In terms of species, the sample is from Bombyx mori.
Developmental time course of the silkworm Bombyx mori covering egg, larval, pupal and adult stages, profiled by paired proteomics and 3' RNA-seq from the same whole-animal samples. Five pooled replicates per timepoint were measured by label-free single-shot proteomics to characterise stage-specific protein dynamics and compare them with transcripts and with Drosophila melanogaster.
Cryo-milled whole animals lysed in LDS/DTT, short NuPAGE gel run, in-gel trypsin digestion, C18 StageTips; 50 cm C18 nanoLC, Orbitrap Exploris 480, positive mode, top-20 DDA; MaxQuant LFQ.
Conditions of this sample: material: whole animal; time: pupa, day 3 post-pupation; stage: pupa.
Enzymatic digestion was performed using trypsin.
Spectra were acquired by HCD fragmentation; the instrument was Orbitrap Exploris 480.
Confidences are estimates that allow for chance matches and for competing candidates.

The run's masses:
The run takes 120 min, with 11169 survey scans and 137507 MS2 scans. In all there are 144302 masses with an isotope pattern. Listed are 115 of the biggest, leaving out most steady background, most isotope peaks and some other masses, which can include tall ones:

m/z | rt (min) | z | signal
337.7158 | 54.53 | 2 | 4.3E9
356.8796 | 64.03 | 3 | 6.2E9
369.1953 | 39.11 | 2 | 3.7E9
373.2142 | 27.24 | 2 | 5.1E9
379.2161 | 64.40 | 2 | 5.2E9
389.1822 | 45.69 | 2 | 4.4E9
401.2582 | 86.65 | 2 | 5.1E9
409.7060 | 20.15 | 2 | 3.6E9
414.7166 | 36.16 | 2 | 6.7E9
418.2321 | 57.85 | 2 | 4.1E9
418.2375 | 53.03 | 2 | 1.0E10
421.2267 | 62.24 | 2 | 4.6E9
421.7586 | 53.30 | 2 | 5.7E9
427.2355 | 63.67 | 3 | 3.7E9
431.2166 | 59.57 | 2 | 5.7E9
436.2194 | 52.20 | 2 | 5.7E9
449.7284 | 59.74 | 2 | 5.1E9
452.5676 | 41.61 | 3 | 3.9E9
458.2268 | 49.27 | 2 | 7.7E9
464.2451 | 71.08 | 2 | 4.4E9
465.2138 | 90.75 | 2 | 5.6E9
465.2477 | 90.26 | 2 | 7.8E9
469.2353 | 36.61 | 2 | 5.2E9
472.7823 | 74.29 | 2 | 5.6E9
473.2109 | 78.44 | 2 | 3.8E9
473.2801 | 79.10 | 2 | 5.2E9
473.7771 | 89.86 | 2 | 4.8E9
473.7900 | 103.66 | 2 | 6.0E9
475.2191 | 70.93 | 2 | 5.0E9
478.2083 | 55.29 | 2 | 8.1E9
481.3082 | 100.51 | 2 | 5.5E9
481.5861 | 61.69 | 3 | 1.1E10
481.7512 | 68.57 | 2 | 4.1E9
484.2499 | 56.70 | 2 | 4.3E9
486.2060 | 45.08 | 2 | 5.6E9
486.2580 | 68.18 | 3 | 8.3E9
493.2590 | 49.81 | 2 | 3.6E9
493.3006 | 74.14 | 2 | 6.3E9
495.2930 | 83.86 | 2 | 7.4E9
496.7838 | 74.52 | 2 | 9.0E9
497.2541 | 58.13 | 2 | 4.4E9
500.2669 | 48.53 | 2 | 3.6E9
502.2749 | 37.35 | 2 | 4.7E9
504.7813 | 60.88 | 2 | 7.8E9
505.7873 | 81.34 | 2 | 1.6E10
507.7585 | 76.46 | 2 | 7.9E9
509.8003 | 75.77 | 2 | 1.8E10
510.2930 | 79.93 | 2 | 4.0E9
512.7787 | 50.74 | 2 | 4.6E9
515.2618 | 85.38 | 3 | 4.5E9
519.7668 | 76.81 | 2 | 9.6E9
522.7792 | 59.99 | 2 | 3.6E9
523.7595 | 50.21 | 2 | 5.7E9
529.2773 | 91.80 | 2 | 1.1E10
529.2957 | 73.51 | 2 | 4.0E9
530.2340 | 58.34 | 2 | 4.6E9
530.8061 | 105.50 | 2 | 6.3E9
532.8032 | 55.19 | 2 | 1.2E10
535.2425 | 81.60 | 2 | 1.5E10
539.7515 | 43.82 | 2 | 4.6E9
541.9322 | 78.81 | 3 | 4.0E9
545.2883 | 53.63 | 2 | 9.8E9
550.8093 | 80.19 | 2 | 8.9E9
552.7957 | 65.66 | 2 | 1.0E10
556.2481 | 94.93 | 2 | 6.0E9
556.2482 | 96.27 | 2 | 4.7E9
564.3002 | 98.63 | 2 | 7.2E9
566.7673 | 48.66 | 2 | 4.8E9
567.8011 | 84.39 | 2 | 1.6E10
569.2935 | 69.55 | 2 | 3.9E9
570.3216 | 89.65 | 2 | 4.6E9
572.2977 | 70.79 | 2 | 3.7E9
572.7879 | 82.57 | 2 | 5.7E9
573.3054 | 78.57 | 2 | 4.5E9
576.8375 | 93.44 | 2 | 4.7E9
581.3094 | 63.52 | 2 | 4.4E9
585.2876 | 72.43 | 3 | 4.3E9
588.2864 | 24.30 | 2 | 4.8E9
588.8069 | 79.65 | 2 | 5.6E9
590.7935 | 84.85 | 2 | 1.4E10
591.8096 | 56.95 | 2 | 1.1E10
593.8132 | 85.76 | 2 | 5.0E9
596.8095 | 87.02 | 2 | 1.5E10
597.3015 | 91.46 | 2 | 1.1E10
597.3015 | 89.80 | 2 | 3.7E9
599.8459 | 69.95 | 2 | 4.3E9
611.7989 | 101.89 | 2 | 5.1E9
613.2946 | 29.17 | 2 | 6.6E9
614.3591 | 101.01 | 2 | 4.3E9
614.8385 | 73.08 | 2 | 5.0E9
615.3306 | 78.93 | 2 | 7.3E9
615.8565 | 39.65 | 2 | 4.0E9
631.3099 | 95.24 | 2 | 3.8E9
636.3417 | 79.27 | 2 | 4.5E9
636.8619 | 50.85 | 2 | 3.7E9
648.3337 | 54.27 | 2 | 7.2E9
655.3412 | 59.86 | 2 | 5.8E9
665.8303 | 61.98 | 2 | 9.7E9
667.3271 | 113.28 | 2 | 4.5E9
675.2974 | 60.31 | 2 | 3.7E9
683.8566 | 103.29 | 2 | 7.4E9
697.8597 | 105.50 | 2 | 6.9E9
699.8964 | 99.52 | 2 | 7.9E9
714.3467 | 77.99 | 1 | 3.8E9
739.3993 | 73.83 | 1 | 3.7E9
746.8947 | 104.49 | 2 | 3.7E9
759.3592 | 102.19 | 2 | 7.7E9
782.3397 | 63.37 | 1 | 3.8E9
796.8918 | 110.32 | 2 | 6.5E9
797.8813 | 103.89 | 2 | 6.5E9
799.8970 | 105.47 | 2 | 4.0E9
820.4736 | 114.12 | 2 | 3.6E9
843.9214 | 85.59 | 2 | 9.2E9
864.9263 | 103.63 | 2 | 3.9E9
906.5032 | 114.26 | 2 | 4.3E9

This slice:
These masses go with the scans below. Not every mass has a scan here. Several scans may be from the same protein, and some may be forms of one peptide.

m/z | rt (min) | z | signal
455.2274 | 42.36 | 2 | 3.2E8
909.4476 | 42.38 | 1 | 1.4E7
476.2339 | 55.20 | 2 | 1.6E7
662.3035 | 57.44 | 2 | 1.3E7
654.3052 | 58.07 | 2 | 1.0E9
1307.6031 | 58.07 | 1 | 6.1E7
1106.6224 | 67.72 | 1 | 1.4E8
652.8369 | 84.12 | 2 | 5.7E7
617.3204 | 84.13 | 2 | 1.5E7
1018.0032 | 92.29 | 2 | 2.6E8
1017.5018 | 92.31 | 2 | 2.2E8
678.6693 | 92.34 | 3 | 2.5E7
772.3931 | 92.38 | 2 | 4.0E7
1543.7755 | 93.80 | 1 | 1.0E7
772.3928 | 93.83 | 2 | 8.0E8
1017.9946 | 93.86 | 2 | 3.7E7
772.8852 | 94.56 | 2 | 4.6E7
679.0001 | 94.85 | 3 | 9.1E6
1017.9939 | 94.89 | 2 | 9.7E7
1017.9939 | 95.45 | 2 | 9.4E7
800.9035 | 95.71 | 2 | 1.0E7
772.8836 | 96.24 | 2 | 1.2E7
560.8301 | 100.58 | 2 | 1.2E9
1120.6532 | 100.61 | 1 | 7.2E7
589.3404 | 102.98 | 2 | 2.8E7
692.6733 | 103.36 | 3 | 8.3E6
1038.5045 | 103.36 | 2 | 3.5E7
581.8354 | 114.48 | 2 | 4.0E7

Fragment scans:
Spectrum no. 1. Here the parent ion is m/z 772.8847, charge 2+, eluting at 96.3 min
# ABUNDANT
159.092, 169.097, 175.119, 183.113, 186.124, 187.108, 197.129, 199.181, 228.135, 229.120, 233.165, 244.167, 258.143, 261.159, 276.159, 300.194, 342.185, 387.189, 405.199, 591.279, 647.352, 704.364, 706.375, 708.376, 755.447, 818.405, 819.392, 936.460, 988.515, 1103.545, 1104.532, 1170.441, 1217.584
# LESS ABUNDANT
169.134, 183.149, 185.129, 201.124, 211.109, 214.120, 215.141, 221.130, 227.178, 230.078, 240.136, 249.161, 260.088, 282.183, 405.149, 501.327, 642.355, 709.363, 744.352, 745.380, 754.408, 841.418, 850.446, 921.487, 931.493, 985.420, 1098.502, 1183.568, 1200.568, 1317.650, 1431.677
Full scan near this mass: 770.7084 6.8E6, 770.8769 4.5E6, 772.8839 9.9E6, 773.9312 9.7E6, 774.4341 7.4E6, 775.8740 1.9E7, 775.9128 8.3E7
Fragment matches:
- 276.159: y2+ +EK
- 405.199: y3+ +E
- 591.279: y4+ +W
- 704.364: y5+ +L
- 818.405: y6+ +N
- 931.493: y7+ +L
- 988.515: y8+ +G
- 1103.545: y9+ +D
- 1217.584: y10+ +N
- 1431.677: y12+ +N[Deamidated]V
- 229.120: b2+ +LN[Deamidated]
- 841.418: b8+
- 258.143: y2-H2O+
- 387.189: y3-H2O+
- 1200.568: y10-NH3+
- 211.109: b2-H2O+
- 709.363: b7-H2O+
- 201.124: a2+
- 300.194: a3+
- 159.092: imm. W
Peptide: LN[Deamidated]VNDGLNLWEEK, probability 0.65 / LNVN[Deamidated]DGLNLWEEK, probability 0.05

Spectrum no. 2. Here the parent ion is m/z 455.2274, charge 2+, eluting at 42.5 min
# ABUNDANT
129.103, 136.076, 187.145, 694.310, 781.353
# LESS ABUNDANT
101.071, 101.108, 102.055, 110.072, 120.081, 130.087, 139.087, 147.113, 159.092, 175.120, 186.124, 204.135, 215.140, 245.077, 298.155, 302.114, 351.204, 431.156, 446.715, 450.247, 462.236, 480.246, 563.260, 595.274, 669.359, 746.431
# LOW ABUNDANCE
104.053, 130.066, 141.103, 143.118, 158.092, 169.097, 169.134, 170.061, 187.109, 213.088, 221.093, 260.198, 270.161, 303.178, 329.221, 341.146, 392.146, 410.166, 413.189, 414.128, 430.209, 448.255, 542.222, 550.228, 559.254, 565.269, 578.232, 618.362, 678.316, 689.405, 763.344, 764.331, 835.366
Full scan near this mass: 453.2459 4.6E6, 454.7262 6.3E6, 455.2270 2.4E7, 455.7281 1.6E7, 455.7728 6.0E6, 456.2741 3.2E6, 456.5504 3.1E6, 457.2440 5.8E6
Fragment matches:
- 147.113: y1+ +K
- 204.135: y2+ +G
- 351.204: y3+ +F
- 480.246: y4+ +E
- 595.274: y5+ +D
- 781.353: y6+ +W
- 430.209: b3+ +KWD
- 559.254: b4+ +E
- 763.344: b6+ +FG
- 129.103: y1-H2O+
- 130.087: y1-NH3+
- 186.124: y2-H2O+
- 187.109: y2-NH3+
- 462.236: y4-H2O+
- 764.331: y6-NH3+
- 298.155: b2-NH3+
- 542.222: b4-NH3+
- 101.108: a1+
- 446.715: parent-NH3++
- 392.146: int. DEF
- 431.156: int. WDE
- 102.055: imm. E
- 120.081: imm. F
- 159.092: imm. W
Peptide: KWDEFGK, probability 0.99

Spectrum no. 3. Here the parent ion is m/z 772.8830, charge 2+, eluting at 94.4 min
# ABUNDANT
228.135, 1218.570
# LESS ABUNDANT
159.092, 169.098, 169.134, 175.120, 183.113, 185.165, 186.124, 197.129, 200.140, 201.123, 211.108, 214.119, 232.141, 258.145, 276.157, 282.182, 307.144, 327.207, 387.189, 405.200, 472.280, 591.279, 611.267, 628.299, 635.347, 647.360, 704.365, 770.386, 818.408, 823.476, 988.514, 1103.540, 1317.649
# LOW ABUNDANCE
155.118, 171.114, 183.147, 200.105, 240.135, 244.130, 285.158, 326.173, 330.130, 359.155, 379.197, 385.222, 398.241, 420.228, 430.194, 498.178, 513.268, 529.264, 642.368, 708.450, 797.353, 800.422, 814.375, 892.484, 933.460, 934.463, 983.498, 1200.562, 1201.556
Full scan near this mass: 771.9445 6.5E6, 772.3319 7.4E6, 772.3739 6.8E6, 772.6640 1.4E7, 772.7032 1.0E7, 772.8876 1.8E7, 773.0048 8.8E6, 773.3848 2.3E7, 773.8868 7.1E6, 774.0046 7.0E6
Fragment matches:
- 276.157: y2+ +EK
- 405.200: y3+ +E
- 591.279: y4+ +W
- 704.365: y5+ +L
- 818.408: y6+ +N
- 988.514: y8+ +GL
- 1103.540: y9+ +D
- 1218.570: y10+ +N[Deamidated]
- 1317.649: y11+ +V
- 228.135: b2+ +LN
- 327.207: b3+ +V
- 258.145: y2-H2O+
- 387.189: y3-H2O+
- 1200.562: y10-H2O+
- 211.108: b2-NH3+
- 200.140: a2+
- 171.114: int. GL
- 186.124: int. NV-CO
- 214.119: int. NV
- 285.158: int. GLN
- 330.130: int. VN[Deamidated]D
- 398.241: int. GLNL
- 159.092: imm. W
- 1201.556: y10-H2O+ 13C
Peptide: LNVN[Deamidated]DGLNLWEEK, probability 0.99

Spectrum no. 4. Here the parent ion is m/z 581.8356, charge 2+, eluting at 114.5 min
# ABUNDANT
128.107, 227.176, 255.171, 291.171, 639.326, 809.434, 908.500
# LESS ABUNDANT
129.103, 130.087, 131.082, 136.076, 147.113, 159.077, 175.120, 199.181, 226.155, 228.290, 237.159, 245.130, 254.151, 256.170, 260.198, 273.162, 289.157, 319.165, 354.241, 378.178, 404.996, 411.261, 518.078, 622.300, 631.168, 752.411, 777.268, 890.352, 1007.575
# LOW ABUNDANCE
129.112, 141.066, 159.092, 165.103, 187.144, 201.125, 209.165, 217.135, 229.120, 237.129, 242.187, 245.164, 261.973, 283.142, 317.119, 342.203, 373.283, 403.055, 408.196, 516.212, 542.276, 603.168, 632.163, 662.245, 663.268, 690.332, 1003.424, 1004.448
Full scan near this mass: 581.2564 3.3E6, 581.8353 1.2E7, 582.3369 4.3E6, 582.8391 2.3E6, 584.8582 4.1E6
Fragment matches:
- 175.120: y1+ +R
- 542.276: y4+ +FYG
- 639.326: y5+ +P
- 752.411: y6+ +I
- 809.434: y7+ +G
- 908.500: y8+ +V
- 1007.575: y9+ +V
- 255.171: b2+ +[Acetyl]-LV
- 354.241: b3+ +V
- 411.261: b4+ +G
- 378.178: y3-NH3+
- 622.300: y5-NH3+
- 237.159: b2-H2O+
- 128.107: a1+
- 227.176: a2+
- 217.135: int. PF-CO
- 245.130: int. PF
- 408.196: int. PFY
- 129.112: imm. R
- 136.076: imm. Y
Peptide: [Acetyl]-LVVGIPFYGR, probability 0.85

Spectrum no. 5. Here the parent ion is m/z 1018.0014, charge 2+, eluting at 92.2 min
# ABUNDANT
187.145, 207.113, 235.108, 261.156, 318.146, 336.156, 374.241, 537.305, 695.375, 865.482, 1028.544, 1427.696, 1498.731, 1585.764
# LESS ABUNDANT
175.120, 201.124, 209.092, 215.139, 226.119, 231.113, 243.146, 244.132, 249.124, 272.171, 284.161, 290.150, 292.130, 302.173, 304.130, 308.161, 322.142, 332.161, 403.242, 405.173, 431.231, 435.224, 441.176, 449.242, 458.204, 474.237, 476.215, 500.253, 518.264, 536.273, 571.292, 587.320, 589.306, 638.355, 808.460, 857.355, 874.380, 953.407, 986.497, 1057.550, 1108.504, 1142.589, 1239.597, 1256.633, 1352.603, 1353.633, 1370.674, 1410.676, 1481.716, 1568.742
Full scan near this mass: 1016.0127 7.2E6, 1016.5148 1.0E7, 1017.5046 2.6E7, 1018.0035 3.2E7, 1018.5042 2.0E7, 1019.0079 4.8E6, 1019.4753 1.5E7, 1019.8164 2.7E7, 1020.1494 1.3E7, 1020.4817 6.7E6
Fragment matches:
- 261.156: y2+ +NK
- 374.241: y3+ +I
- 537.305: y4+ +Y
- 638.355: y5+ +T
- 695.375: y6+ +G
- 808.460: y7+ +L
- 865.482: y8+ +G
- 1028.544: y9+ +Y
- 1142.589: y10+ +N
- 1256.633: y11+ +N
- 1370.674: y12+ +N
- 1427.696: y13+ +G
- 1498.731: y14+ +A
- 1585.764: y15+ +S
- 235.108: b2+ +SF
- 336.156: b3+ +T
- 449.242: b4+ +L
- 536.273: b5+ +S
- 243.146: y2-H2O+
- 244.132: y2-NH3+
- 1239.597: y11-NH3+
- 1410.676: y13-NH3+
- 1481.716: y14-NH3+
- 1568.742: y15-NH3+
- 318.146: b3-H2O+
- 431.231: b4-H2O+
- 518.264: b5-H2O+
- 207.113: a2+
- 308.161: a3+
- 187.145: int. TL-CO
- 201.124: int. LS
- 215.139: int. TL
- 231.113: int. FT-H2O
- 249.124: int. FT
- 284.161: int. TLS-H2O
- 302.173: int. TLS
- 304.130: int. GTY-H2O
- 322.142: int. GTY
- 435.224: int. LGTY
Peptide: SFTLSAGNNNYGLGTYINK as its M+1 isotope, probability 0.99

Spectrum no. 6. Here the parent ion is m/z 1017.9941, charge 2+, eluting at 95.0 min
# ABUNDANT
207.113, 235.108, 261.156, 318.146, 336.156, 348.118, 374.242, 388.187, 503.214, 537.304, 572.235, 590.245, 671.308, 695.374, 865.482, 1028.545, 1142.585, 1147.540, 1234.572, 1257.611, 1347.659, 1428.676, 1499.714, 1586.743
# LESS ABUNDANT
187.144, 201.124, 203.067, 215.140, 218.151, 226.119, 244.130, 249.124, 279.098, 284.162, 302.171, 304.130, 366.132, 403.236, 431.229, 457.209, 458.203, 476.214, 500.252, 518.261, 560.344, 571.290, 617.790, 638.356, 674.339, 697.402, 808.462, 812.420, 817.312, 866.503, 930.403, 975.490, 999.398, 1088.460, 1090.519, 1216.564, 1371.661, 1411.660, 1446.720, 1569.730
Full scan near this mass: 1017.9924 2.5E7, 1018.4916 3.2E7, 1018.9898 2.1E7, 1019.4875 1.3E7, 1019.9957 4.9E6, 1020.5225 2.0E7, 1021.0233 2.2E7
Fragment matches:
- 261.156: y2+ +NK
- 374.242: y3+ +I
- 537.304: y4+ +Y
- 638.356: y5+ +T
- 695.374: y6+ +G
- 808.462: y7+ +L
- 865.482: y8+ +G
- 1028.545: y9+ +Y
- 1142.585: y10+ +N
- 1257.611: y11+ +N[Deamidated]
- 1371.661: y12+ +N
- 1428.676: y13+ +G
- 1499.714: y14+ +A
- 1586.743: y15+ +S
- 235.108: b2+ +SF
- 336.156: b3+ +T
- 244.130: y2-NH3+
- 1411.660: y13-NH3+
- 1569.730: y15-NH3+
- 318.146: b3-H2O+
- 431.229: b4-H2O+
- 518.261: b5-H2O+
- 207.113: a2+
- 187.144: int. TL-CO
- 201.124: int. LS
- 215.140: int. TL
- 249.124: int. FT
- 284.162: int. TLS-H2O
- 302.171: int. TLS
Peptide: SFTLSAGNN[Deamidated]NYGLGTYINK, probability 0.95

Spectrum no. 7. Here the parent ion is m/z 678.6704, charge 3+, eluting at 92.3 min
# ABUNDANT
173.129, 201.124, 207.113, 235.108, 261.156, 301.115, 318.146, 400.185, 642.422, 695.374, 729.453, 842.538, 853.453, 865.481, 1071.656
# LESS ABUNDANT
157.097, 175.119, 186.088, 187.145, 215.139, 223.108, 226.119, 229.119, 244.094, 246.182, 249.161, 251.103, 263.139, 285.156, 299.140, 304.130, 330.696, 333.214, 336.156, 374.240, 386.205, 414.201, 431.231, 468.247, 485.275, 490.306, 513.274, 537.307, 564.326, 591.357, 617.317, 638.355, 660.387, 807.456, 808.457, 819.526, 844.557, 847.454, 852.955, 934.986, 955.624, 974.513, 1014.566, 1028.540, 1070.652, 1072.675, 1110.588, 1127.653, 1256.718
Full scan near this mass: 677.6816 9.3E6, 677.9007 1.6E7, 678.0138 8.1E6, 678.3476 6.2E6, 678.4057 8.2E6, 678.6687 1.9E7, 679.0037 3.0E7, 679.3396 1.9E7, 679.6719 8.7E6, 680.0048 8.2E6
Against scan 6, the neutral mass is about 0.98 Da lighter. Shared peaks include that scan's y2+, y3+, y4+, y5+, y6+, y7+, y8+ and y9+.
Fragment matches:
- 261.156: y2+ +NK
- 374.240: y3+ +I
- 537.307: y4+ +Y
- 638.355: y5+ +T
- 695.374: y6+ +G
- 808.457: y7+ +L
- 865.481: y8+ +G
- 1028.540: y9+ +Y
- 235.108: b2+ +SF
- 336.156: b3+ +T
- 318.146: b3-H2O+
- 431.231: b4-H2O+
- 207.113: a2+
Peptide: SFTLSAGNNNYGLGTYINK, probability 0.99
Further peaks fit a co-eluting peptide: VGQDIISPLVSVK/2 at m/z 677.90, with b2+ 157.097, y2+ 246.182, b3+ 285.156, y3+ 333.214, b4+ 400.185, y6+ 642.422, y7+ 729.453, y8+ 842.538, y9+ 955.624, y10+ 1070.652

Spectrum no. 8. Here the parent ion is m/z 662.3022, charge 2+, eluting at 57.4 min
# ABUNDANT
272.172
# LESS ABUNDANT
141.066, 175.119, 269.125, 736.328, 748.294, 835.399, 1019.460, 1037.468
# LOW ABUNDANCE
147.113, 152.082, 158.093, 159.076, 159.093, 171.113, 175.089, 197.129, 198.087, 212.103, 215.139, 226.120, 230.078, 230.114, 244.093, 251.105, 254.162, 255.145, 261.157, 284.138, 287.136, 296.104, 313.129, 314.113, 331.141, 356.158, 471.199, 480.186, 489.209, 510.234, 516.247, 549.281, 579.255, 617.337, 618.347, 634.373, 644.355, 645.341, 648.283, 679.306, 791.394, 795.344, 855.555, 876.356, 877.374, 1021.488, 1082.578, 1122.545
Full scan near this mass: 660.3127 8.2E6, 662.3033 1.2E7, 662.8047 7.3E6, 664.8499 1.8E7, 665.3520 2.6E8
Fragment matches:
- 175.119: y1+ +R
- 272.172: y2+ +P
- 516.247: y4+ +ED
- 679.306: y5+ +Y
- 736.328: y6+ +G
- 835.399: y7+ +V
- 1037.468: y8+ +W[Oxidation]
- 159.076: b2+ +GT
- 287.136: b3+ +Q
- 489.209: b4+ +W[Oxidation]
- 158.093: y1-NH3+
- 254.162: y2-H2O+
- 255.145: y2-NH3+
- 1019.460: y8-H2O+
- 510.234: y8-H2O++
- 141.066: b2-H2O+
- 269.125: b3-H2O+
- 471.199: b4-H2O+
- 212.103: int. TQ-H2O
- 230.114: int. TQ
- 331.141: int. QW[Oxidation]
- 159.093: imm. W
Peptide: GTQW[Oxidation]VGYEDPR, probability 0.90

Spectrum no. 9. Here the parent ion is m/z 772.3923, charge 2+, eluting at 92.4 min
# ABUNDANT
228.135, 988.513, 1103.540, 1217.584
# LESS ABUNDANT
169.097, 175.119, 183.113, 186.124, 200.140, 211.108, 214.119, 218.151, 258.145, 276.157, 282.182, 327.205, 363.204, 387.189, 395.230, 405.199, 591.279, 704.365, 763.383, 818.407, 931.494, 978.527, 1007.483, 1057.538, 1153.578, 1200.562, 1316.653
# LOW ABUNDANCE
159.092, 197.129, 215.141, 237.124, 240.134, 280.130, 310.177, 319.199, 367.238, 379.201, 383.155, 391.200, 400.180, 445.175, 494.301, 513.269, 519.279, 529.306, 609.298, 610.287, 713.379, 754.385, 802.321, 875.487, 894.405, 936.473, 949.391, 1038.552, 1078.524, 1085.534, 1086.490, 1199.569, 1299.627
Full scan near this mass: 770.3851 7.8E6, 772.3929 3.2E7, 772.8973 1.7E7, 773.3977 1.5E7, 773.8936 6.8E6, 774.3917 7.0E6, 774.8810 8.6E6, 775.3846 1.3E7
Against scan 3, this peptide measures about 0.98 Da lighter. The peaks in common include scan 3's b3+, y2+, y3+, y4+, y5+, y6+, y8+ and y9+. Moved by the same mass: that scan's y10+ to 1217.584, y11+ to 1316.653.
Fragment matches:
- 276.157: y2+ +EK
- 405.199: y3+ +E
- 591.279: y4+ +W
- 704.365: y5+ +L
- 818.407: y6+ +N
- 931.494: y7+ +L
- 988.513: y8+ +G
- 1103.540: y9+ +D
- 1217.584: y10+ +N
- 609.298: y10++
- 1316.653: y11+ +V
- 228.135: b2+ +LN
- 327.205: b3+ +V
- 258.145: y2-H2O+
- 387.189: y3-H2O+
- 1085.534: y9-H2O+
- 1199.569: y10-H2O+
- 1200.562: y10-NH3+
- 1299.627: y11-NH3+
- 211.108: b2-NH3+
- 310.177: b3-NH3+
- 936.473: b9-NH3+
- 200.140: a2+
- 763.383: parent-H2O++
- 186.124: int. NV-CO
- 214.119: int. NV
- 445.175: int. WEE
- 159.092: imm. W
Peptide: LNVNDGLNLWEEK, probability 0.99

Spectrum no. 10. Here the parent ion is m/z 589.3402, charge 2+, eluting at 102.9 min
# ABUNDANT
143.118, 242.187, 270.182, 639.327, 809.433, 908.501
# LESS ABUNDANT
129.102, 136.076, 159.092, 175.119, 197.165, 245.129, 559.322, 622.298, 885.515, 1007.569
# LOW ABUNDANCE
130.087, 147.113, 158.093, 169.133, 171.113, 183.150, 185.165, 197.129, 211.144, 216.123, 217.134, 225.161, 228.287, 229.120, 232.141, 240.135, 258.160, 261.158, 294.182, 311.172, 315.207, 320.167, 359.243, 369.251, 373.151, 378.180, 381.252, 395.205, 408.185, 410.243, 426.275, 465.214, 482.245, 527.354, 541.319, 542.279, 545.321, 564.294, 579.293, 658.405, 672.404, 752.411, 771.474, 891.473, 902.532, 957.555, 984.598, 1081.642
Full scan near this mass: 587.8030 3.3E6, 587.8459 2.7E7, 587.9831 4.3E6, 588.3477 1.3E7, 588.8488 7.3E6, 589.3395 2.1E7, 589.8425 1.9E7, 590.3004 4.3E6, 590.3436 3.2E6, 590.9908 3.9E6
Compared with scan 4, this peptide measures about 15.01 Da heavier. Shared peaks include that scan's y1+, y4+, y5+, y6+, y7+, y8+ and y9+. Moved by the same mass: scan 4's b2+ to 270.182, b3+ to 369.251, b4+ to 426.275.
Fragment matches:
- 175.119: y1+ +R
- 232.141: y2+ +G
- 395.205: y3+ +Y
- 542.279: y4+ +F
- 639.327: y5+ +P
- 320.167: y5++
- 752.411: y6+ +I
- 809.433: y7+ +G
- 908.501: y8+ +V
- 1007.569: y9+ +V
- 171.113: b1+ +[Carbamidomethyl]-L
- 270.182: b2+ +V
- 369.251: b3+ +V
- 426.275: b4+ +G
- 158.093: y1-NH3+
- 378.180: y3-NH3+
- 622.298: y5-NH3+
- 891.473: y8-NH3+
- 143.118: a1+
- 242.187: a2+
- 183.150: int. IP-CO
- 211.144: int. IP
- 217.134: int. PF-CO
- 245.129: int. PF
- 465.214: int. PFYG
- 136.076: imm. Y
Peptide: [Carbamidomethyl]-LVVGIPFYGR, probability 0.90

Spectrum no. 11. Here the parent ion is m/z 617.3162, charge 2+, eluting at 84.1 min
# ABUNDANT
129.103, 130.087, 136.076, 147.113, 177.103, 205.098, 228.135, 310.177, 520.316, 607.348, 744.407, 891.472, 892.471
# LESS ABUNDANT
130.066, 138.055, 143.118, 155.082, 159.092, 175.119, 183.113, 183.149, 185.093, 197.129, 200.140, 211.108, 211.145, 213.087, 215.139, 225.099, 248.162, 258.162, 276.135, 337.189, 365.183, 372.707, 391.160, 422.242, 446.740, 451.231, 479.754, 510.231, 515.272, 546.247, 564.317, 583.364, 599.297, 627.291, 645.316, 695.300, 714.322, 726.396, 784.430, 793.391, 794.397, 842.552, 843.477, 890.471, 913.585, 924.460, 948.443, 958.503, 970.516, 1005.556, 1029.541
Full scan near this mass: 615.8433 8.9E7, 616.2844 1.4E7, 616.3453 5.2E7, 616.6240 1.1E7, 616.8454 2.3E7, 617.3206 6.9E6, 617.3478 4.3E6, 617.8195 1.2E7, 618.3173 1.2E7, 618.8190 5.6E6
Fragment matches:
- 147.113: y1+ +K
- 310.177: y2+ +Y
- 520.316: y4+ +PL
- 607.348: y5+ +S
- 744.407: y6+ +H
- 372.707: y6++
- 843.477: y7+ +V
- 422.242: y7++
- 958.503: y8+ +D
- 479.754: y8++
- 1029.541: y9+ +A
- 515.272: y9++
- 205.098: b2+ +GF
- 276.135: b3+ +A
- 391.160: b4+ +D
- 627.291: b6+ +VH
- 714.322: b7+ +S
- 924.460: b9+ +PL
- 129.103: y1-H2O+
- 130.087: y1-NH3+
- 726.396: y6-H2O+
- 177.103: a2+
- 599.297: a6+
- 183.149: int. PL-CO
- 185.093: int. SP
- 211.145: int. PL
- 225.099: int. HS
- 136.076: imm. Y
Peptide: GFADVHSPLYK, probability 0.99

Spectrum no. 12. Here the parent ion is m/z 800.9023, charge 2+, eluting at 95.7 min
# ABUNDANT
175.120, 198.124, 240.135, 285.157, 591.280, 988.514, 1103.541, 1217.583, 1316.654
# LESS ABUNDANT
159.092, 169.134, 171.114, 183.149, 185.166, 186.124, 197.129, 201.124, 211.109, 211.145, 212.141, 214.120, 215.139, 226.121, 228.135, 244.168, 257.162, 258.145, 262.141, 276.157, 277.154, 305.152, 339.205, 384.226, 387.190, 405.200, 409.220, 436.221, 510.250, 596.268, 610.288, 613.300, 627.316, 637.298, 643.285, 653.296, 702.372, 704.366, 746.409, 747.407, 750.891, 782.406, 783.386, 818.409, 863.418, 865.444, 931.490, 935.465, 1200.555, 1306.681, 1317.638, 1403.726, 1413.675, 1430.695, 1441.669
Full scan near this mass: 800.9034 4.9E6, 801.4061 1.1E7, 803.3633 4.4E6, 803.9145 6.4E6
Relative to scan 9, the neutral mass is about 57.02 Da heavier. Shared peaks include that scan's y4+, y5+, y6+, y7+, y8+, y9+, y10+ and y11+. Moved by the same mass: that scan's b2+ to 285.157, b3+ to 384.226.
Fragment matches:
- 276.157: y2+ +EK
- 405.200: y3+ +E
- 591.280: y4+ +W
- 704.366: y5+ +L
- 818.409: y6+ +N
- 931.490: y7+ +L
- 988.514: y8+ +G
- 1103.541: y9+ +D
- 1217.583: y10+ +N
- 1316.654: y11+ +V
- 1430.695: y12+ +N
- 171.114: b1+ +[Carbamidomethyl]-L
- 285.157: b2+ +N
- 384.226: b3+ +V
- 613.300: b5+ +ND
- 258.145: y2-H2O+
- 387.190: y3-H2O+
- 1200.555: y10-NH3+
- 1413.675: y12-NH3+
- 596.268: b5-NH3+
- 653.296: b6-NH3+
- 257.162: a2+
- 186.124: int. NV-CO
- 214.120: int. NV
- 228.135: int. LN
- 159.092: imm. W
Peptide: [Carbamidomethyl]-LNVNDGLNLWEEK, probability 0.85

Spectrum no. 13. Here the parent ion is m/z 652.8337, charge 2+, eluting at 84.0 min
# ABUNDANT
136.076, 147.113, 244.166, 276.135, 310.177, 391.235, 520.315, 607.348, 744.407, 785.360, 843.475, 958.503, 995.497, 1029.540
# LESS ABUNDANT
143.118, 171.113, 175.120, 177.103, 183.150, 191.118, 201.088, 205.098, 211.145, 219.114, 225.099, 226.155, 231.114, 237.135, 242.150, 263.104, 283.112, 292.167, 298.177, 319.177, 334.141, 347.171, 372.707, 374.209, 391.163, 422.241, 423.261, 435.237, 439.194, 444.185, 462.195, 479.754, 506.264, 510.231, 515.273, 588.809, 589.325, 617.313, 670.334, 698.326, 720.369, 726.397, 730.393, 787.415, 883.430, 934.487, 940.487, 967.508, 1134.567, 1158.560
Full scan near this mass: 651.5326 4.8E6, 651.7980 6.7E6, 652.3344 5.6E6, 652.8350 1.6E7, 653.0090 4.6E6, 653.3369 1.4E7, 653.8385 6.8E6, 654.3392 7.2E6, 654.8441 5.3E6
Against scan 11, this peptide measures about 71.04 Da heavier. The two peak together, so the shorter may have broken off the longer in the ion source. Recurring here: that scan's y6+, y6++, y7+, y7++, y8+, y8++, y9+ and y9++. Moved by the same mass: that scan's b2+ to 276.135 (b3+ here), b3+ to 347.171 (b4+ here), b4+ to 462.195 (b5+ here), b6+ to 698.326 (b7+ here), b7+ to 785.360 (b8+ here).
Fragment matches:
- 147.113: y1+ +K
- 310.177: y2+ +Y
- 423.261: y3+ +L
- 520.315: y4+ +P
- 607.348: y5+ +S
- 744.407: y6+ +H
- 372.707: y6++
- 843.475: y7+ +V
- 422.241: y7++
- 958.503: y8+ +D
- 479.754: y8++
- 1029.540: y9+ +A
- 515.273: y9++
- 588.809: y10++ +F
- 617.313: y11++ +G
- 276.135: b3+ +AGF
- 347.171: b4+ +A
- 462.195: b5+ +D
- 698.326: b7+ +VH
- 785.360: b8+ +S
- 995.497: b10+ +PL
- 1158.560: b11+ +Y
- 292.167: y2-H2O+
- 726.397: y6-H2O+
- 940.487: y8-H2O+
- 506.264: y9-H2O++
- 444.185: b5-H2O+
- 319.177: a4+
- 670.334: a7+
- 967.508: a10+
- 177.103: int. GF-CO
- 183.150: int. PL-CO
- 191.118: int. FA-CO
- 205.098: int. GF
- 211.145: int. PL
- 219.114: int. FA
- 225.099: int. HS
- 237.135: int. VH
- 298.177: int. SPL
- 334.141: int. FAD
- 374.209: int. PLY
- 391.163: int. GFAD
- 435.237: int. HSPL
- 439.194: int. DVHS
- 136.076: imm. Y
Peptide: AGFADVHSPLYK, probability 0.99

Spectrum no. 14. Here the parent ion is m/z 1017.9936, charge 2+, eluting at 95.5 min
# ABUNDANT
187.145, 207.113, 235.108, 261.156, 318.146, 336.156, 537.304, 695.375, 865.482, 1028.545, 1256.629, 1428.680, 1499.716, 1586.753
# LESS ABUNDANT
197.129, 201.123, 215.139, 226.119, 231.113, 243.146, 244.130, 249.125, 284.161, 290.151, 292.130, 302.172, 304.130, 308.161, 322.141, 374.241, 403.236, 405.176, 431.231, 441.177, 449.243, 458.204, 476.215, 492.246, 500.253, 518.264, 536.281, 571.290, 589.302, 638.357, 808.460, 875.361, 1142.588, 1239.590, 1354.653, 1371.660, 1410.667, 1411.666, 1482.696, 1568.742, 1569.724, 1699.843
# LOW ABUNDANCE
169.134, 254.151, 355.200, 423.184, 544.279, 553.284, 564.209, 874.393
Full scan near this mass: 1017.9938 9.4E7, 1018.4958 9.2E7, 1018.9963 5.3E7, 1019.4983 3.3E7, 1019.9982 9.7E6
The same precursor as scan 6. A modification may sit on another residue here, which would move the fragments between the two sites. Recurring here: scan 6's y7+, y8+, y9+, y10+, y12+, y13+, y14+ and y15+.
Fragment matches:
- 261.156: y2+ +NK
- 374.241: y3+ +I
- 537.304: y4+ +Y
- 638.357: y5+ +T
- 695.375: y6+ +G
- 808.460: y7+ +L
- 865.482: y8+ +G
- 1028.545: y9+ +Y
- 1142.588: y10+ +N
- 1256.629: y11+ +N
- 1371.660: y12+ +N[Deamidated]
- 1428.680: y13+ +G
- 1499.716: y14+ +A
- 1586.753: y15+ +S
- 1699.843: y16+ +L
- 235.108: b2+ +SF
- 336.156: b3+ +T
- 449.243: b4+ +L
- 243.146: y2-H2O+
- 244.130: y2-NH3+
- 1410.667: y13-H2O+
- 1411.666: y13-NH3+
- 1482.696: y14-NH3+
- 1568.742: y15-H2O+
- 1569.724: y15-NH3+
- 318.146: b3-H2O+
- 431.231: b4-H2O+
- 518.264: b5-H2O+
- 589.302: b6-H2O+
- 207.113: a2+
- 308.161: a3+
- 187.145: int. TL-CO
- 197.129: int. TL-H2O
- 201.123: int. LS
- 215.139: int. TL
- 231.113: int. FT-H2O
- 249.125: int. FT
- 284.161: int. TLS-H2O
- 302.172: int. TLS
- 304.130: int. GTY-H2O
- 322.141: int. GTY
- 492.246: int. TYIN
Peptide: SFTLSAGN[Deamidated]NNYGLGTYINK, probability 0.95

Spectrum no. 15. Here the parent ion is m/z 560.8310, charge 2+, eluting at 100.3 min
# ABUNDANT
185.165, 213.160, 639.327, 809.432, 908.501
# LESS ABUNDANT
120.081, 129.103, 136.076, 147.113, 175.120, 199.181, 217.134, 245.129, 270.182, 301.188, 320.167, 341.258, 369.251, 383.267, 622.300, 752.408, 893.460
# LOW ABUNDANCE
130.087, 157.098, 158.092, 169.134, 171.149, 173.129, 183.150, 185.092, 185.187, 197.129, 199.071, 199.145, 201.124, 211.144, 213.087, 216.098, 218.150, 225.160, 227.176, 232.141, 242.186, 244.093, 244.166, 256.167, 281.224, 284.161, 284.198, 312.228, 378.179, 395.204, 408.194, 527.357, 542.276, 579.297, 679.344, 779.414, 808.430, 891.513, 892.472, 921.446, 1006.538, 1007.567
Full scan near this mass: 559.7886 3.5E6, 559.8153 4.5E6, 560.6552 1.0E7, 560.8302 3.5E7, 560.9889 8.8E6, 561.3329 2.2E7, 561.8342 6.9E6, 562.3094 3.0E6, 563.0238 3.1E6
Compared with scan 10, this peptide measures about 57.02 Da lighter. Shared peaks include scan 10's y3+, y4+, y5+, y5++, y6+, y7+, y8+ and y9+. Shifted by that mass: that scan's b2+ to 213.160, b3+ to 312.228, b4+ to 369.251.
Fragment matches:
- 175.120: y1+ +R
- 232.141: y2+ +G
- 395.204: y3+ +Y
- 542.276: y4+ +F
- 639.327: y5+ +P
- 320.167: y5++
- 752.408: y6+ +I
- 809.432: y7+ +G
- 908.501: y8+ +V
- 1007.567: y9+ +V
- 213.160: b2+ +LV
- 312.228: b3+ +V
- 369.251: b4+ +G
- 158.092: y1-NH3+
- 378.179: y3-NH3+
- 622.300: y5-NH3+
- 185.165: a2+
- 341.258: a4+
- 129.103: int. VG-CO
- 157.098: int. VG
- 171.149: int. VV-CO
- 183.150: int. IP-CO
- 199.145: int. VV
- 211.144: int. IP
- 217.134: int. PF-CO
- 245.129: int. PF
- 256.167: int. VVG
- 270.182: int. VGI
- 408.194: int. PFY
- 120.081: imm. F
- 136.076: imm. Y
Peptide: LVVGIPFYGR, probability 0.99

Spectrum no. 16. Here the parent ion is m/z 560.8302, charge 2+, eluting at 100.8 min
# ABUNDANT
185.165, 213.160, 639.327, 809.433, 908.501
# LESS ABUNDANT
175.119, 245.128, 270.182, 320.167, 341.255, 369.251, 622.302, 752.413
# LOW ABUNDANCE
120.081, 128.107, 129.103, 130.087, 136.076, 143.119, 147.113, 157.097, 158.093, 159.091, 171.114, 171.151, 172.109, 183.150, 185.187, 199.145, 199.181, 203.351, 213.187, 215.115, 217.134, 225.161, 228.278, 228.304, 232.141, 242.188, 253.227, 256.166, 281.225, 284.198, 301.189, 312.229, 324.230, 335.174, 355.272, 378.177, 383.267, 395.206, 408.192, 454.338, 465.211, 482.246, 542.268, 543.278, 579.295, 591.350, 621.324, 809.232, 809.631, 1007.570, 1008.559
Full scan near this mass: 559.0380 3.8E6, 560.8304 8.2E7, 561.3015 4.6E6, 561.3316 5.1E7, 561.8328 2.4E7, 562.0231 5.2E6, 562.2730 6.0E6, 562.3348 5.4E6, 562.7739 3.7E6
Same precursor as scan 15. The peaks in common include that scan's y2+, y3+, y5+, y5++, y6+, y7+, y8+ and y9+.
Fragment matches:
- 175.119: y1+ +R
- 232.141: y2+ +G
- 395.206: y3+ +Y
- 639.327: y5+ +PF
- 320.167: y5++
- 752.413: y6+ +I
- 809.433: y7+ +G
- 908.501: y8+ +V
- 1007.570: y9+ +V
- 213.160: b2+ +LV
- 312.229: b3+ +V
- 369.251: b4+ +G
- 158.093: y1-NH3+
- 215.115: y2-NH3+
- 378.177: y3-NH3+
- 622.302: y5-NH3+
- 185.165: a2+
- 341.255: a4+
- 129.103: int. VG-CO
- 143.119: int. GI-CO
- 157.097: int. VG
- 171.114: int. GI
- 171.151: int. VV-CO
- 199.145: int. VV
- 217.134: int. PF-CO
- 245.128: int. PF
- 256.166: int. VVG
- 270.182: int. VGI
- 408.192: int. PFY
- 120.081: imm. F
- 136.076: imm. Y
Peptide: LVVGIPFYGR, probability 0.99

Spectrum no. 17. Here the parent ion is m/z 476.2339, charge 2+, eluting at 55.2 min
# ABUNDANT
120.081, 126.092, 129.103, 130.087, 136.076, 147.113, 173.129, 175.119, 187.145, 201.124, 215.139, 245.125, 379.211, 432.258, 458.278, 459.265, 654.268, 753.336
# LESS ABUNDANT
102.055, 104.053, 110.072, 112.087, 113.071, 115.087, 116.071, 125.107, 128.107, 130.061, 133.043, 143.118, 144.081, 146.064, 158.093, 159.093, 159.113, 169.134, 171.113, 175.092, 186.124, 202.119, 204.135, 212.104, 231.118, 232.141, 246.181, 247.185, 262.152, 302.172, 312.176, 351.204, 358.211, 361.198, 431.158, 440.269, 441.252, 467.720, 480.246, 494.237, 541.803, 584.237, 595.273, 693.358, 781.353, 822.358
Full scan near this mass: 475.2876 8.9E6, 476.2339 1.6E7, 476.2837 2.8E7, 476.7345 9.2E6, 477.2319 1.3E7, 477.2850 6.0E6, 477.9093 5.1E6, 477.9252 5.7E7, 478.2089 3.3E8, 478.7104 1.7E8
Relative to scan 2, this peptide measures about 42.01 Da heavier. Shared peaks include that scan's y1+, y2+, y3+, y4+, y5+ and y6+.
Fragment matches:
- 147.113: y1+ +K
- 204.135: y2+ +G
- 351.204: y3+ +F
- 480.246: y4+ +E
- 595.273: y5+ +D
- 781.353: y6+ +W
- 171.113: b1+ +[Acetyl]-K
- 129.103: y1-H2O+
- 130.087: y1-NH3+
- 186.124: y2-H2O+
- 584.237: b4-NH3+
- 143.118: a1+
- 467.720: parent-NH3++
- 102.055: imm. E
- 120.081: imm. F
- 159.093: imm. W
Peptide: [Acetyl]-KWDEFGK, probability 0.70

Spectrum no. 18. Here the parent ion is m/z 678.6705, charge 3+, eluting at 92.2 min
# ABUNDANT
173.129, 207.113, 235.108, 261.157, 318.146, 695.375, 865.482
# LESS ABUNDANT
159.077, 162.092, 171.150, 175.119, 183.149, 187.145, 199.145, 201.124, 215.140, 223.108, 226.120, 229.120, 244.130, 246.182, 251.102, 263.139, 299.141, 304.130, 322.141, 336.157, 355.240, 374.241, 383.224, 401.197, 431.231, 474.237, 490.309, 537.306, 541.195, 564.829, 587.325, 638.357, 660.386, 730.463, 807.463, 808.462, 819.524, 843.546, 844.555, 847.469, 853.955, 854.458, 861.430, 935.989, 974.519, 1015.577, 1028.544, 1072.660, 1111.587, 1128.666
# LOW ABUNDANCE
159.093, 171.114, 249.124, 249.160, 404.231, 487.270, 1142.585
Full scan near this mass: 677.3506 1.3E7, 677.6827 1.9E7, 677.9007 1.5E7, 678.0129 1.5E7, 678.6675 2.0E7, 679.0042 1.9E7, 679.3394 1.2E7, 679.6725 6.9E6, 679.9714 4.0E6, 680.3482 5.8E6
Same precursor as scan 7 and at about the same time. Recurring here: scan 7's y2+, y3+, y4+, y5+, y6+, y7+, y8+ and y9+.
Fragment matches:
- 261.157: y2+ +NK
- 374.241: y3+ +I
- 537.306: y4+ +Y
- 638.357: y5+ +T
- 695.375: y6+ +G
- 808.462: y7+ +L
- 865.482: y8+ +G
- 1028.544: y9+ +Y
- 1142.585: y10+ +N
- 235.108: b2+ +SF
- 336.157: b3+ +T
- 244.130: y2-NH3+
- 847.469: y8-H2O+
- 318.146: b3-H2O+
- 431.231: b4-H2O+
- 207.113: a2+
- 159.077: int. SA
- 171.114: int. GL
- 173.129: int. LS-CO
- 187.145: int. TL-CO
- 201.124: int. LS
- 215.140: int. TL
- 249.124: int. FT
- 304.130: int. GTY-H2O
- 322.141: int. GTY
Peptide: SFTLSAGNNNYGLGTYINK, probability 0.99

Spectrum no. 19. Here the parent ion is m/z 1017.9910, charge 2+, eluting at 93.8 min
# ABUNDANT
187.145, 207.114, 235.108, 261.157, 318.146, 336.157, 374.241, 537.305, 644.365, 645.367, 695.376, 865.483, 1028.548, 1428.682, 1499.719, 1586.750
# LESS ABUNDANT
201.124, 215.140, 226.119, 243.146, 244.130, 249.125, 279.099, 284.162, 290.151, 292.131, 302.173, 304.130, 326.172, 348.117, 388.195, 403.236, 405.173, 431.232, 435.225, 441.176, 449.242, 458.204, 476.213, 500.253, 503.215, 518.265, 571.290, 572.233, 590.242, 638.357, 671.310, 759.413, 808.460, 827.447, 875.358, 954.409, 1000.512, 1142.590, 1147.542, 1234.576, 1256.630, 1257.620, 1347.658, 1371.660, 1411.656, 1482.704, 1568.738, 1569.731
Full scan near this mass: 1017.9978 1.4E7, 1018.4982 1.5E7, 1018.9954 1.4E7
The same precursor as scan 14, but 2 min earlier. A modification may sit on another residue here, which would move the fragments between the two sites. The peaks in common include scan 14's y7+, y8+, y9+, y10+, y12+, y13+, y14+ and y15+.
Fragment matches:
- 261.157: y2+ +NK
- 374.241: y3+ +I
- 537.305: y4+ +Y
- 638.357: y5+ +T
- 695.376: y6+ +G
- 808.460: y7+ +L
- 865.483: y8+ +G
- 1028.548: y9+ +Y
- 1142.590: y10+ +N
- 1257.620: y11+ +N[Deamidated]
- 1371.660: y12+ +N
- 1428.682: y13+ +G
- 1499.719: y14+ +A
- 1586.750: y15+ +S
- 235.108: b2+ +SF
- 336.157: b3+ +T
- 449.242: b4+ +L
- 243.146: y2-H2O+
- 244.130: y2-NH3+
- 1411.656: y13-NH3+
- 1482.704: y14-NH3+
- 1568.738: y15-H2O+
- 1569.731: y15-NH3+
- 318.146: b3-H2O+
- 431.232: b4-H2O+
- 518.265: b5-H2O+
- 207.114: a2+
- 187.145: int. TL-CO
- 201.124: int. LS
- 215.140: int. TL
- 249.125: int. FT
- 284.162: int. TLS-H2O
- 302.173: int. TLS
- 435.225: int. LGTY
Peptide: SFTLSAGNN[Deamidated]NYGLGTYINK, probability 0.85 / SFTLSAGN[Deamidated]NNYGLGTYINK, probability 0.10

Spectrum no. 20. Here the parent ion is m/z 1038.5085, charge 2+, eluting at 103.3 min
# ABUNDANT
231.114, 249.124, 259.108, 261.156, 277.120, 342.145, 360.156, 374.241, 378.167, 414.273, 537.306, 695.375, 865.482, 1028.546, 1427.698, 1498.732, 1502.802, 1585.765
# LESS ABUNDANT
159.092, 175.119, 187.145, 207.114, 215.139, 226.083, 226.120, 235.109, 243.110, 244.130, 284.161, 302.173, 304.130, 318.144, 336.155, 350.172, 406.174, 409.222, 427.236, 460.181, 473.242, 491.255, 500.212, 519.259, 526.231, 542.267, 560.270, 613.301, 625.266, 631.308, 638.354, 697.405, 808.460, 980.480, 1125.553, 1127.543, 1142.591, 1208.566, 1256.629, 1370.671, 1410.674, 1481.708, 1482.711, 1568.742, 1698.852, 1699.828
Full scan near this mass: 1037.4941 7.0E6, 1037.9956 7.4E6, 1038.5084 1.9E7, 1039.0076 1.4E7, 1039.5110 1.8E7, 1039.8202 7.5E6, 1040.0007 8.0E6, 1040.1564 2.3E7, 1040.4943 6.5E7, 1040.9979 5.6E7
Relative to scan 18, this peptide measures about 42.01 Da heavier. Shared peaks include that scan's y3+, y4+, y5+, y6+, y7+, y8+, y9+ and y10+. Moved by the same mass: that scan's b2+ to 277.120, b3+ to 378.167.
Fragment matches:
- 261.156: y2+ +NK
- 374.241: y3+ +I
- 537.306: y4+ +Y
- 638.354: y5+ +T
- 695.375: y6+ +G
- 808.460: y7+ +L
- 865.482: y8+ +G
- 1028.546: y9+ +Y
- 1142.591: y10+ +N
- 1256.629: y11+ +N
- 1370.671: y12+ +N
- 1427.698: y13+ +G
- 1498.732: y14+ +A
- 1585.765: y15+ +S
- 1698.852: y16+ +L
- 277.120: b2+ +[Acetyl]-SF
- 378.167: b3+ +T
- 491.255: b4+ +L
- 244.130: y2-NH3+
- 1125.553: y10-NH3+
- 1410.674: y13-NH3+
- 1481.708: y14-NH3+
- 1568.742: y15-NH3+
- 259.108: b2-H2O+
- 360.156: b3-H2O+
- 473.242: b4-H2O+
- 560.270: b5-H2O+
- 631.308: b6-H2O+
- 249.124: a2+
- 350.172: a3+
- 187.145: int. TL-CO
- 215.139: int. TL
- 243.110: int. AGN
- 284.161: int. TLS-H2O
- 302.173: int. TLS
- 1482.711: y14-NH3+ 13C
Peptide: [Acetyl]-SFTLSAGNNNYGLGTYINK, probability 0.85

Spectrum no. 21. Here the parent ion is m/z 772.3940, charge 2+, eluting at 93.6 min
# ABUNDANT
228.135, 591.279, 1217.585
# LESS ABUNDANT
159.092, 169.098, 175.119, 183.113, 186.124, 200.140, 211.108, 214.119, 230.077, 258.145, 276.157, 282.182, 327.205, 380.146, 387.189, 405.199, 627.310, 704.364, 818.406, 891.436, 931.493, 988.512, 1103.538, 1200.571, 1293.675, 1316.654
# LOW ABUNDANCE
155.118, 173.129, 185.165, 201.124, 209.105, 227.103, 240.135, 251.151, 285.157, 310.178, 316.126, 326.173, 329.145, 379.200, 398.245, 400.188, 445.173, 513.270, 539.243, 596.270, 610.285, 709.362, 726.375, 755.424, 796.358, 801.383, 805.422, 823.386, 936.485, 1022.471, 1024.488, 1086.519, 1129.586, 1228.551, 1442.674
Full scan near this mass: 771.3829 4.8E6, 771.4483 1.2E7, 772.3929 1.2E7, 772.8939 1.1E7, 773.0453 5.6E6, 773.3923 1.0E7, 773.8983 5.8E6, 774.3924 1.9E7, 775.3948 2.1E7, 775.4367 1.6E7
The same precursor as scan 9. Recurring here: that scan's y4+, y5+, y6+, y7+, y8+, y9+, y10+ and y11+.
Fragment matches:
- 276.157: y2+ +EK
- 405.199: y3+ +E
- 591.279: y4+ +W
- 704.364: y5+ +L
- 818.406: y6+ +N
- 931.493: y7+ +L
- 988.512: y8+ +G
- 1103.538: y9+ +D
- 1217.585: y10+ +N
- 1316.654: y11+ +V
- 228.135: b2+ +LN
- 327.205: b3+ +V
- 726.375: b7+
- 258.145: y2-H2O+
- 387.189: y3-H2O+
- 801.383: y6-NH3+
- 1086.519: y9-NH3+
- 211.108: b2-NH3+
- 310.178: b3-NH3+
- 539.243: b5-NH3+
- 596.270: b6-NH3+
- 936.485: b9-NH3+
- 200.140: a2+
- 186.124: int. NV-CO
- 214.119: int. NV
- 230.077: int. ND
- 285.157: int. GLN
- 329.145: int. VND
- 445.173: int. WEE
- 159.092: imm. W
Peptide: LNVNDGLNLWEEK, probability 0.99

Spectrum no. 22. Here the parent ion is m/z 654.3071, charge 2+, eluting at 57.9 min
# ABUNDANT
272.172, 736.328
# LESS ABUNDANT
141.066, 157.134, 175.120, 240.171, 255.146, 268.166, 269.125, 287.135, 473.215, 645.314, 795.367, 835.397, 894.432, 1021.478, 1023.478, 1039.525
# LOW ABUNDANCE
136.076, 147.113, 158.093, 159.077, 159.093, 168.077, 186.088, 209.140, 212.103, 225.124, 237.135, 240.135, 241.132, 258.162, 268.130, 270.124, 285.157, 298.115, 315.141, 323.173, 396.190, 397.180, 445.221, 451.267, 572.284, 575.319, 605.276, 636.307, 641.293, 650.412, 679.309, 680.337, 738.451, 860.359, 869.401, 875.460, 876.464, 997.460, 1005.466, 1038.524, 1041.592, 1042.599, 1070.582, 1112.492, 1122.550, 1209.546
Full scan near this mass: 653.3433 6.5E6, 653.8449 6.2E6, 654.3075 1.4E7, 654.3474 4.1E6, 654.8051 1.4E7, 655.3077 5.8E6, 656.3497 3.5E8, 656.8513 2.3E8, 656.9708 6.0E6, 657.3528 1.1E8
Compared with scan 8, the neutral mass is about 15.99 Da lighter. Recurring here: scan 8's b2+, b3+, y1+, y2+, y5+, y6+ and y7+. Moved by the same mass: scan 8's b4+ to 473.215, y8+ to 1021.478.
Fragment matches:
- 175.120: y1+ +R
- 272.172: y2+ +P
- 679.309: y5+ +YED
- 736.328: y6+ +G
- 835.397: y7+ +V
- 1021.478: y8+ +W
- 159.077: b2+ +GT
- 287.135: b3+ +Q
- 473.215: b4+ +W
- 572.284: b5+ +V
- 158.093: y1-NH3+
- 255.146: y2-NH3+
- 141.066: b2-H2O+
- 269.125: b3-H2O+
- 445.221: a4+
- 136.076: imm. Y
- 159.093: imm. W
Peptide: GTQWVGYEDPR, probability 0.99

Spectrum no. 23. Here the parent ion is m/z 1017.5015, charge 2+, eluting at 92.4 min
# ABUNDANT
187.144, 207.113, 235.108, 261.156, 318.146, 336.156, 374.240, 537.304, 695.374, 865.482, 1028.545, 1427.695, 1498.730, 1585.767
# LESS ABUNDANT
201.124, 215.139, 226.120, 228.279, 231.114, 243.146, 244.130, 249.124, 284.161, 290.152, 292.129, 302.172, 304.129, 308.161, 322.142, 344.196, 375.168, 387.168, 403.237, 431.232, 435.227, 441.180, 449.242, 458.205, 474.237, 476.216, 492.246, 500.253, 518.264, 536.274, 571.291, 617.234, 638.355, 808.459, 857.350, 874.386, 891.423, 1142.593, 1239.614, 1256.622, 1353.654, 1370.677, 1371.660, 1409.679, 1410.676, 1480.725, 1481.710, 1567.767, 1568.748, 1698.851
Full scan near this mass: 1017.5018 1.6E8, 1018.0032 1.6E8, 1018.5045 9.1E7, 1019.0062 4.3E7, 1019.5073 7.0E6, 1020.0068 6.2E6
Same neutral mass as scan 7, at another charge and at about the same time. Shared peaks include scan 7's y2+, y3+, y4+, y5+, y6+, y7+, y8+ and y9+.
Fragment matches:
- 261.156: y2+ +NK
- 374.240: y3+ +I
- 537.304: y4+ +Y
- 638.355: y5+ +T
- 695.374: y6+ +G
- 808.459: y7+ +L
- 865.482: y8+ +G
- 1028.545: y9+ +Y
- 1142.593: y10+ +N
- 1256.622: y11+ +N
- 1370.677: y12+ +N
- 1427.695: y13+ +G
- 1498.730: y14+ +A
- 1585.767: y15+ +S
- 1698.851: y16+ +L
- 235.108: b2+ +SF
- 336.156: b3+ +T
- 449.242: b4+ +L
- 536.274: b5+ +S
- 243.146: y2-H2O+
- 244.130: y2-NH3+
- 1239.614: y11-NH3+
- 1353.654: y12-NH3+
- 1409.679: y13-H2O+
- 1410.676: y13-NH3+
- 1480.725: y14-H2O+
- 1481.710: y14-NH3+
- 1567.767: y15-H2O+
- 1568.748: y15-NH3+
- 318.146: b3-H2O+
- 431.232: b4-H2O+
- 518.264: b5-H2O+
- 207.113: a2+
- 308.161: a3+
- 187.144: int. TL-CO
- 201.124: int. LS
- 215.139: int. TL
- 231.114: int. FT-H2O
- 249.124: int. FT
- 284.161: int. TLS-H2O
- 302.172: int. TLS
- 304.129: int. GTY-H2O
- 322.142: int. GTY
- 435.227: int. LGTY
- 492.246: int. TYIN
Peptide: SFTLSAGNNNYGLGTYINK, probability 0.99

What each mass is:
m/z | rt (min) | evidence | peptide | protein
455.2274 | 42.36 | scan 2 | KWDEFGK | chitinase (Q9GQC4)
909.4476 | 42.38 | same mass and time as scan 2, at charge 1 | KWDEFGK | chitinase (Q9GQC4)
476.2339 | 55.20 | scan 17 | [Acetyl]-KWDEFGK (uncertain) | chitinase (Q9GQC4), if the peptide is right
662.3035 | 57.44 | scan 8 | GTQW[Oxidation]VGYEDPR | chitinase (Q9GQC4)
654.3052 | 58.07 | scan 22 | GTQWVGYEDPR | chitinase (Q9GQC4)
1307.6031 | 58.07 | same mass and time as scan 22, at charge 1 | GTQWVGYEDPR | chitinase (Q9GQC4)
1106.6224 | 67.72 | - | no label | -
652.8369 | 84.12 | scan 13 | AGFADVHSPLYK | chitinase (Q9GQC4)
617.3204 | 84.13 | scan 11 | GFADVHSPLYK | chitinase (Q9GQC4)
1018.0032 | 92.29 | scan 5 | SFTLSAGNNNYGLGTYINK as its M+1 isotope | chitinase (Q9GQC4)
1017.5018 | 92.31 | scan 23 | SFTLSAGNNNYGLGTYINK | chitinase (Q9GQC4)
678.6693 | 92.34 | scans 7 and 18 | SFTLSAGNNNYGLGTYINK | chitinase (Q9GQC4)
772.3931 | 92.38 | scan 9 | LNVNDGLNLWEEK | chitinase (Q9GQC4)
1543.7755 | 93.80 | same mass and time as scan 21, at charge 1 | LNVNDGLNLWEEK | chitinase (Q9GQC4)
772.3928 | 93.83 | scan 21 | LNVNDGLNLWEEK | chitinase (Q9GQC4)
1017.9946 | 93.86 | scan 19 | SFTLSAGNN[Deamidated]NYGLGTYINK (site uncertain) | chitinase (Q9GQC4)
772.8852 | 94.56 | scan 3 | LNVN[Deamidated]DGLNLWEEK | chitinase (Q9GQC4)
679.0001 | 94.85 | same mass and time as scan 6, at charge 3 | SFTLSAGNN[Deamidated]NYGLGTYINK | chitinase (Q9GQC4)
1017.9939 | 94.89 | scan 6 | SFTLSAGNN[Deamidated]NYGLGTYINK | chitinase (Q9GQC4)
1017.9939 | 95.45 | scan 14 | SFTLSAGN[Deamidated]NNYGLGTYINK | chitinase (Q9GQC4)
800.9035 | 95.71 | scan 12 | [Carbamidomethyl]-LNVNDGLNLWEEK | chitinase (Q9GQC4)
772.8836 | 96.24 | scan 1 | LN[Deamidated]VNDGLNLWEEK (uncertain) | chitinase (Q9GQC4), if the peptide is right
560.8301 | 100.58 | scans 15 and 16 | LVVGIPFYGR | chitinase (Q9GQC4)
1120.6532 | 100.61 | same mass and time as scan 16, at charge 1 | LVVGIPFYGR | chitinase (Q9GQC4)
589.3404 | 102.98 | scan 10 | [Carbamidomethyl]-LVVGIPFYGR | chitinase (Q9GQC4)
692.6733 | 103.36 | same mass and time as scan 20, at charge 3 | [Acetyl]-SFTLSAGNNNYGLGTYINK | chitinase (Q9GQC4)
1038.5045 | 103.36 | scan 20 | [Acetyl]-SFTLSAGNNNYGLGTYINK | chitinase (Q9GQC4)
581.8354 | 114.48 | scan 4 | [Acetyl]-LVVGIPFYGR | chitinase (Q9GQC4)

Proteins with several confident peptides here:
- Scans 2, 3, 4, 5, 6, 7, 8, 9, 10, 11, 12, 13, 14, 15, 16, 18, 19, 20, 21, 22 and 23: 7 peptides of chitinase (693039, Q9GQC4). These scans cover residues 224-235, 246-258, 265-293, 329-335 and 342-352 of its 544 residues. Scans 1 and 17 may belong here too.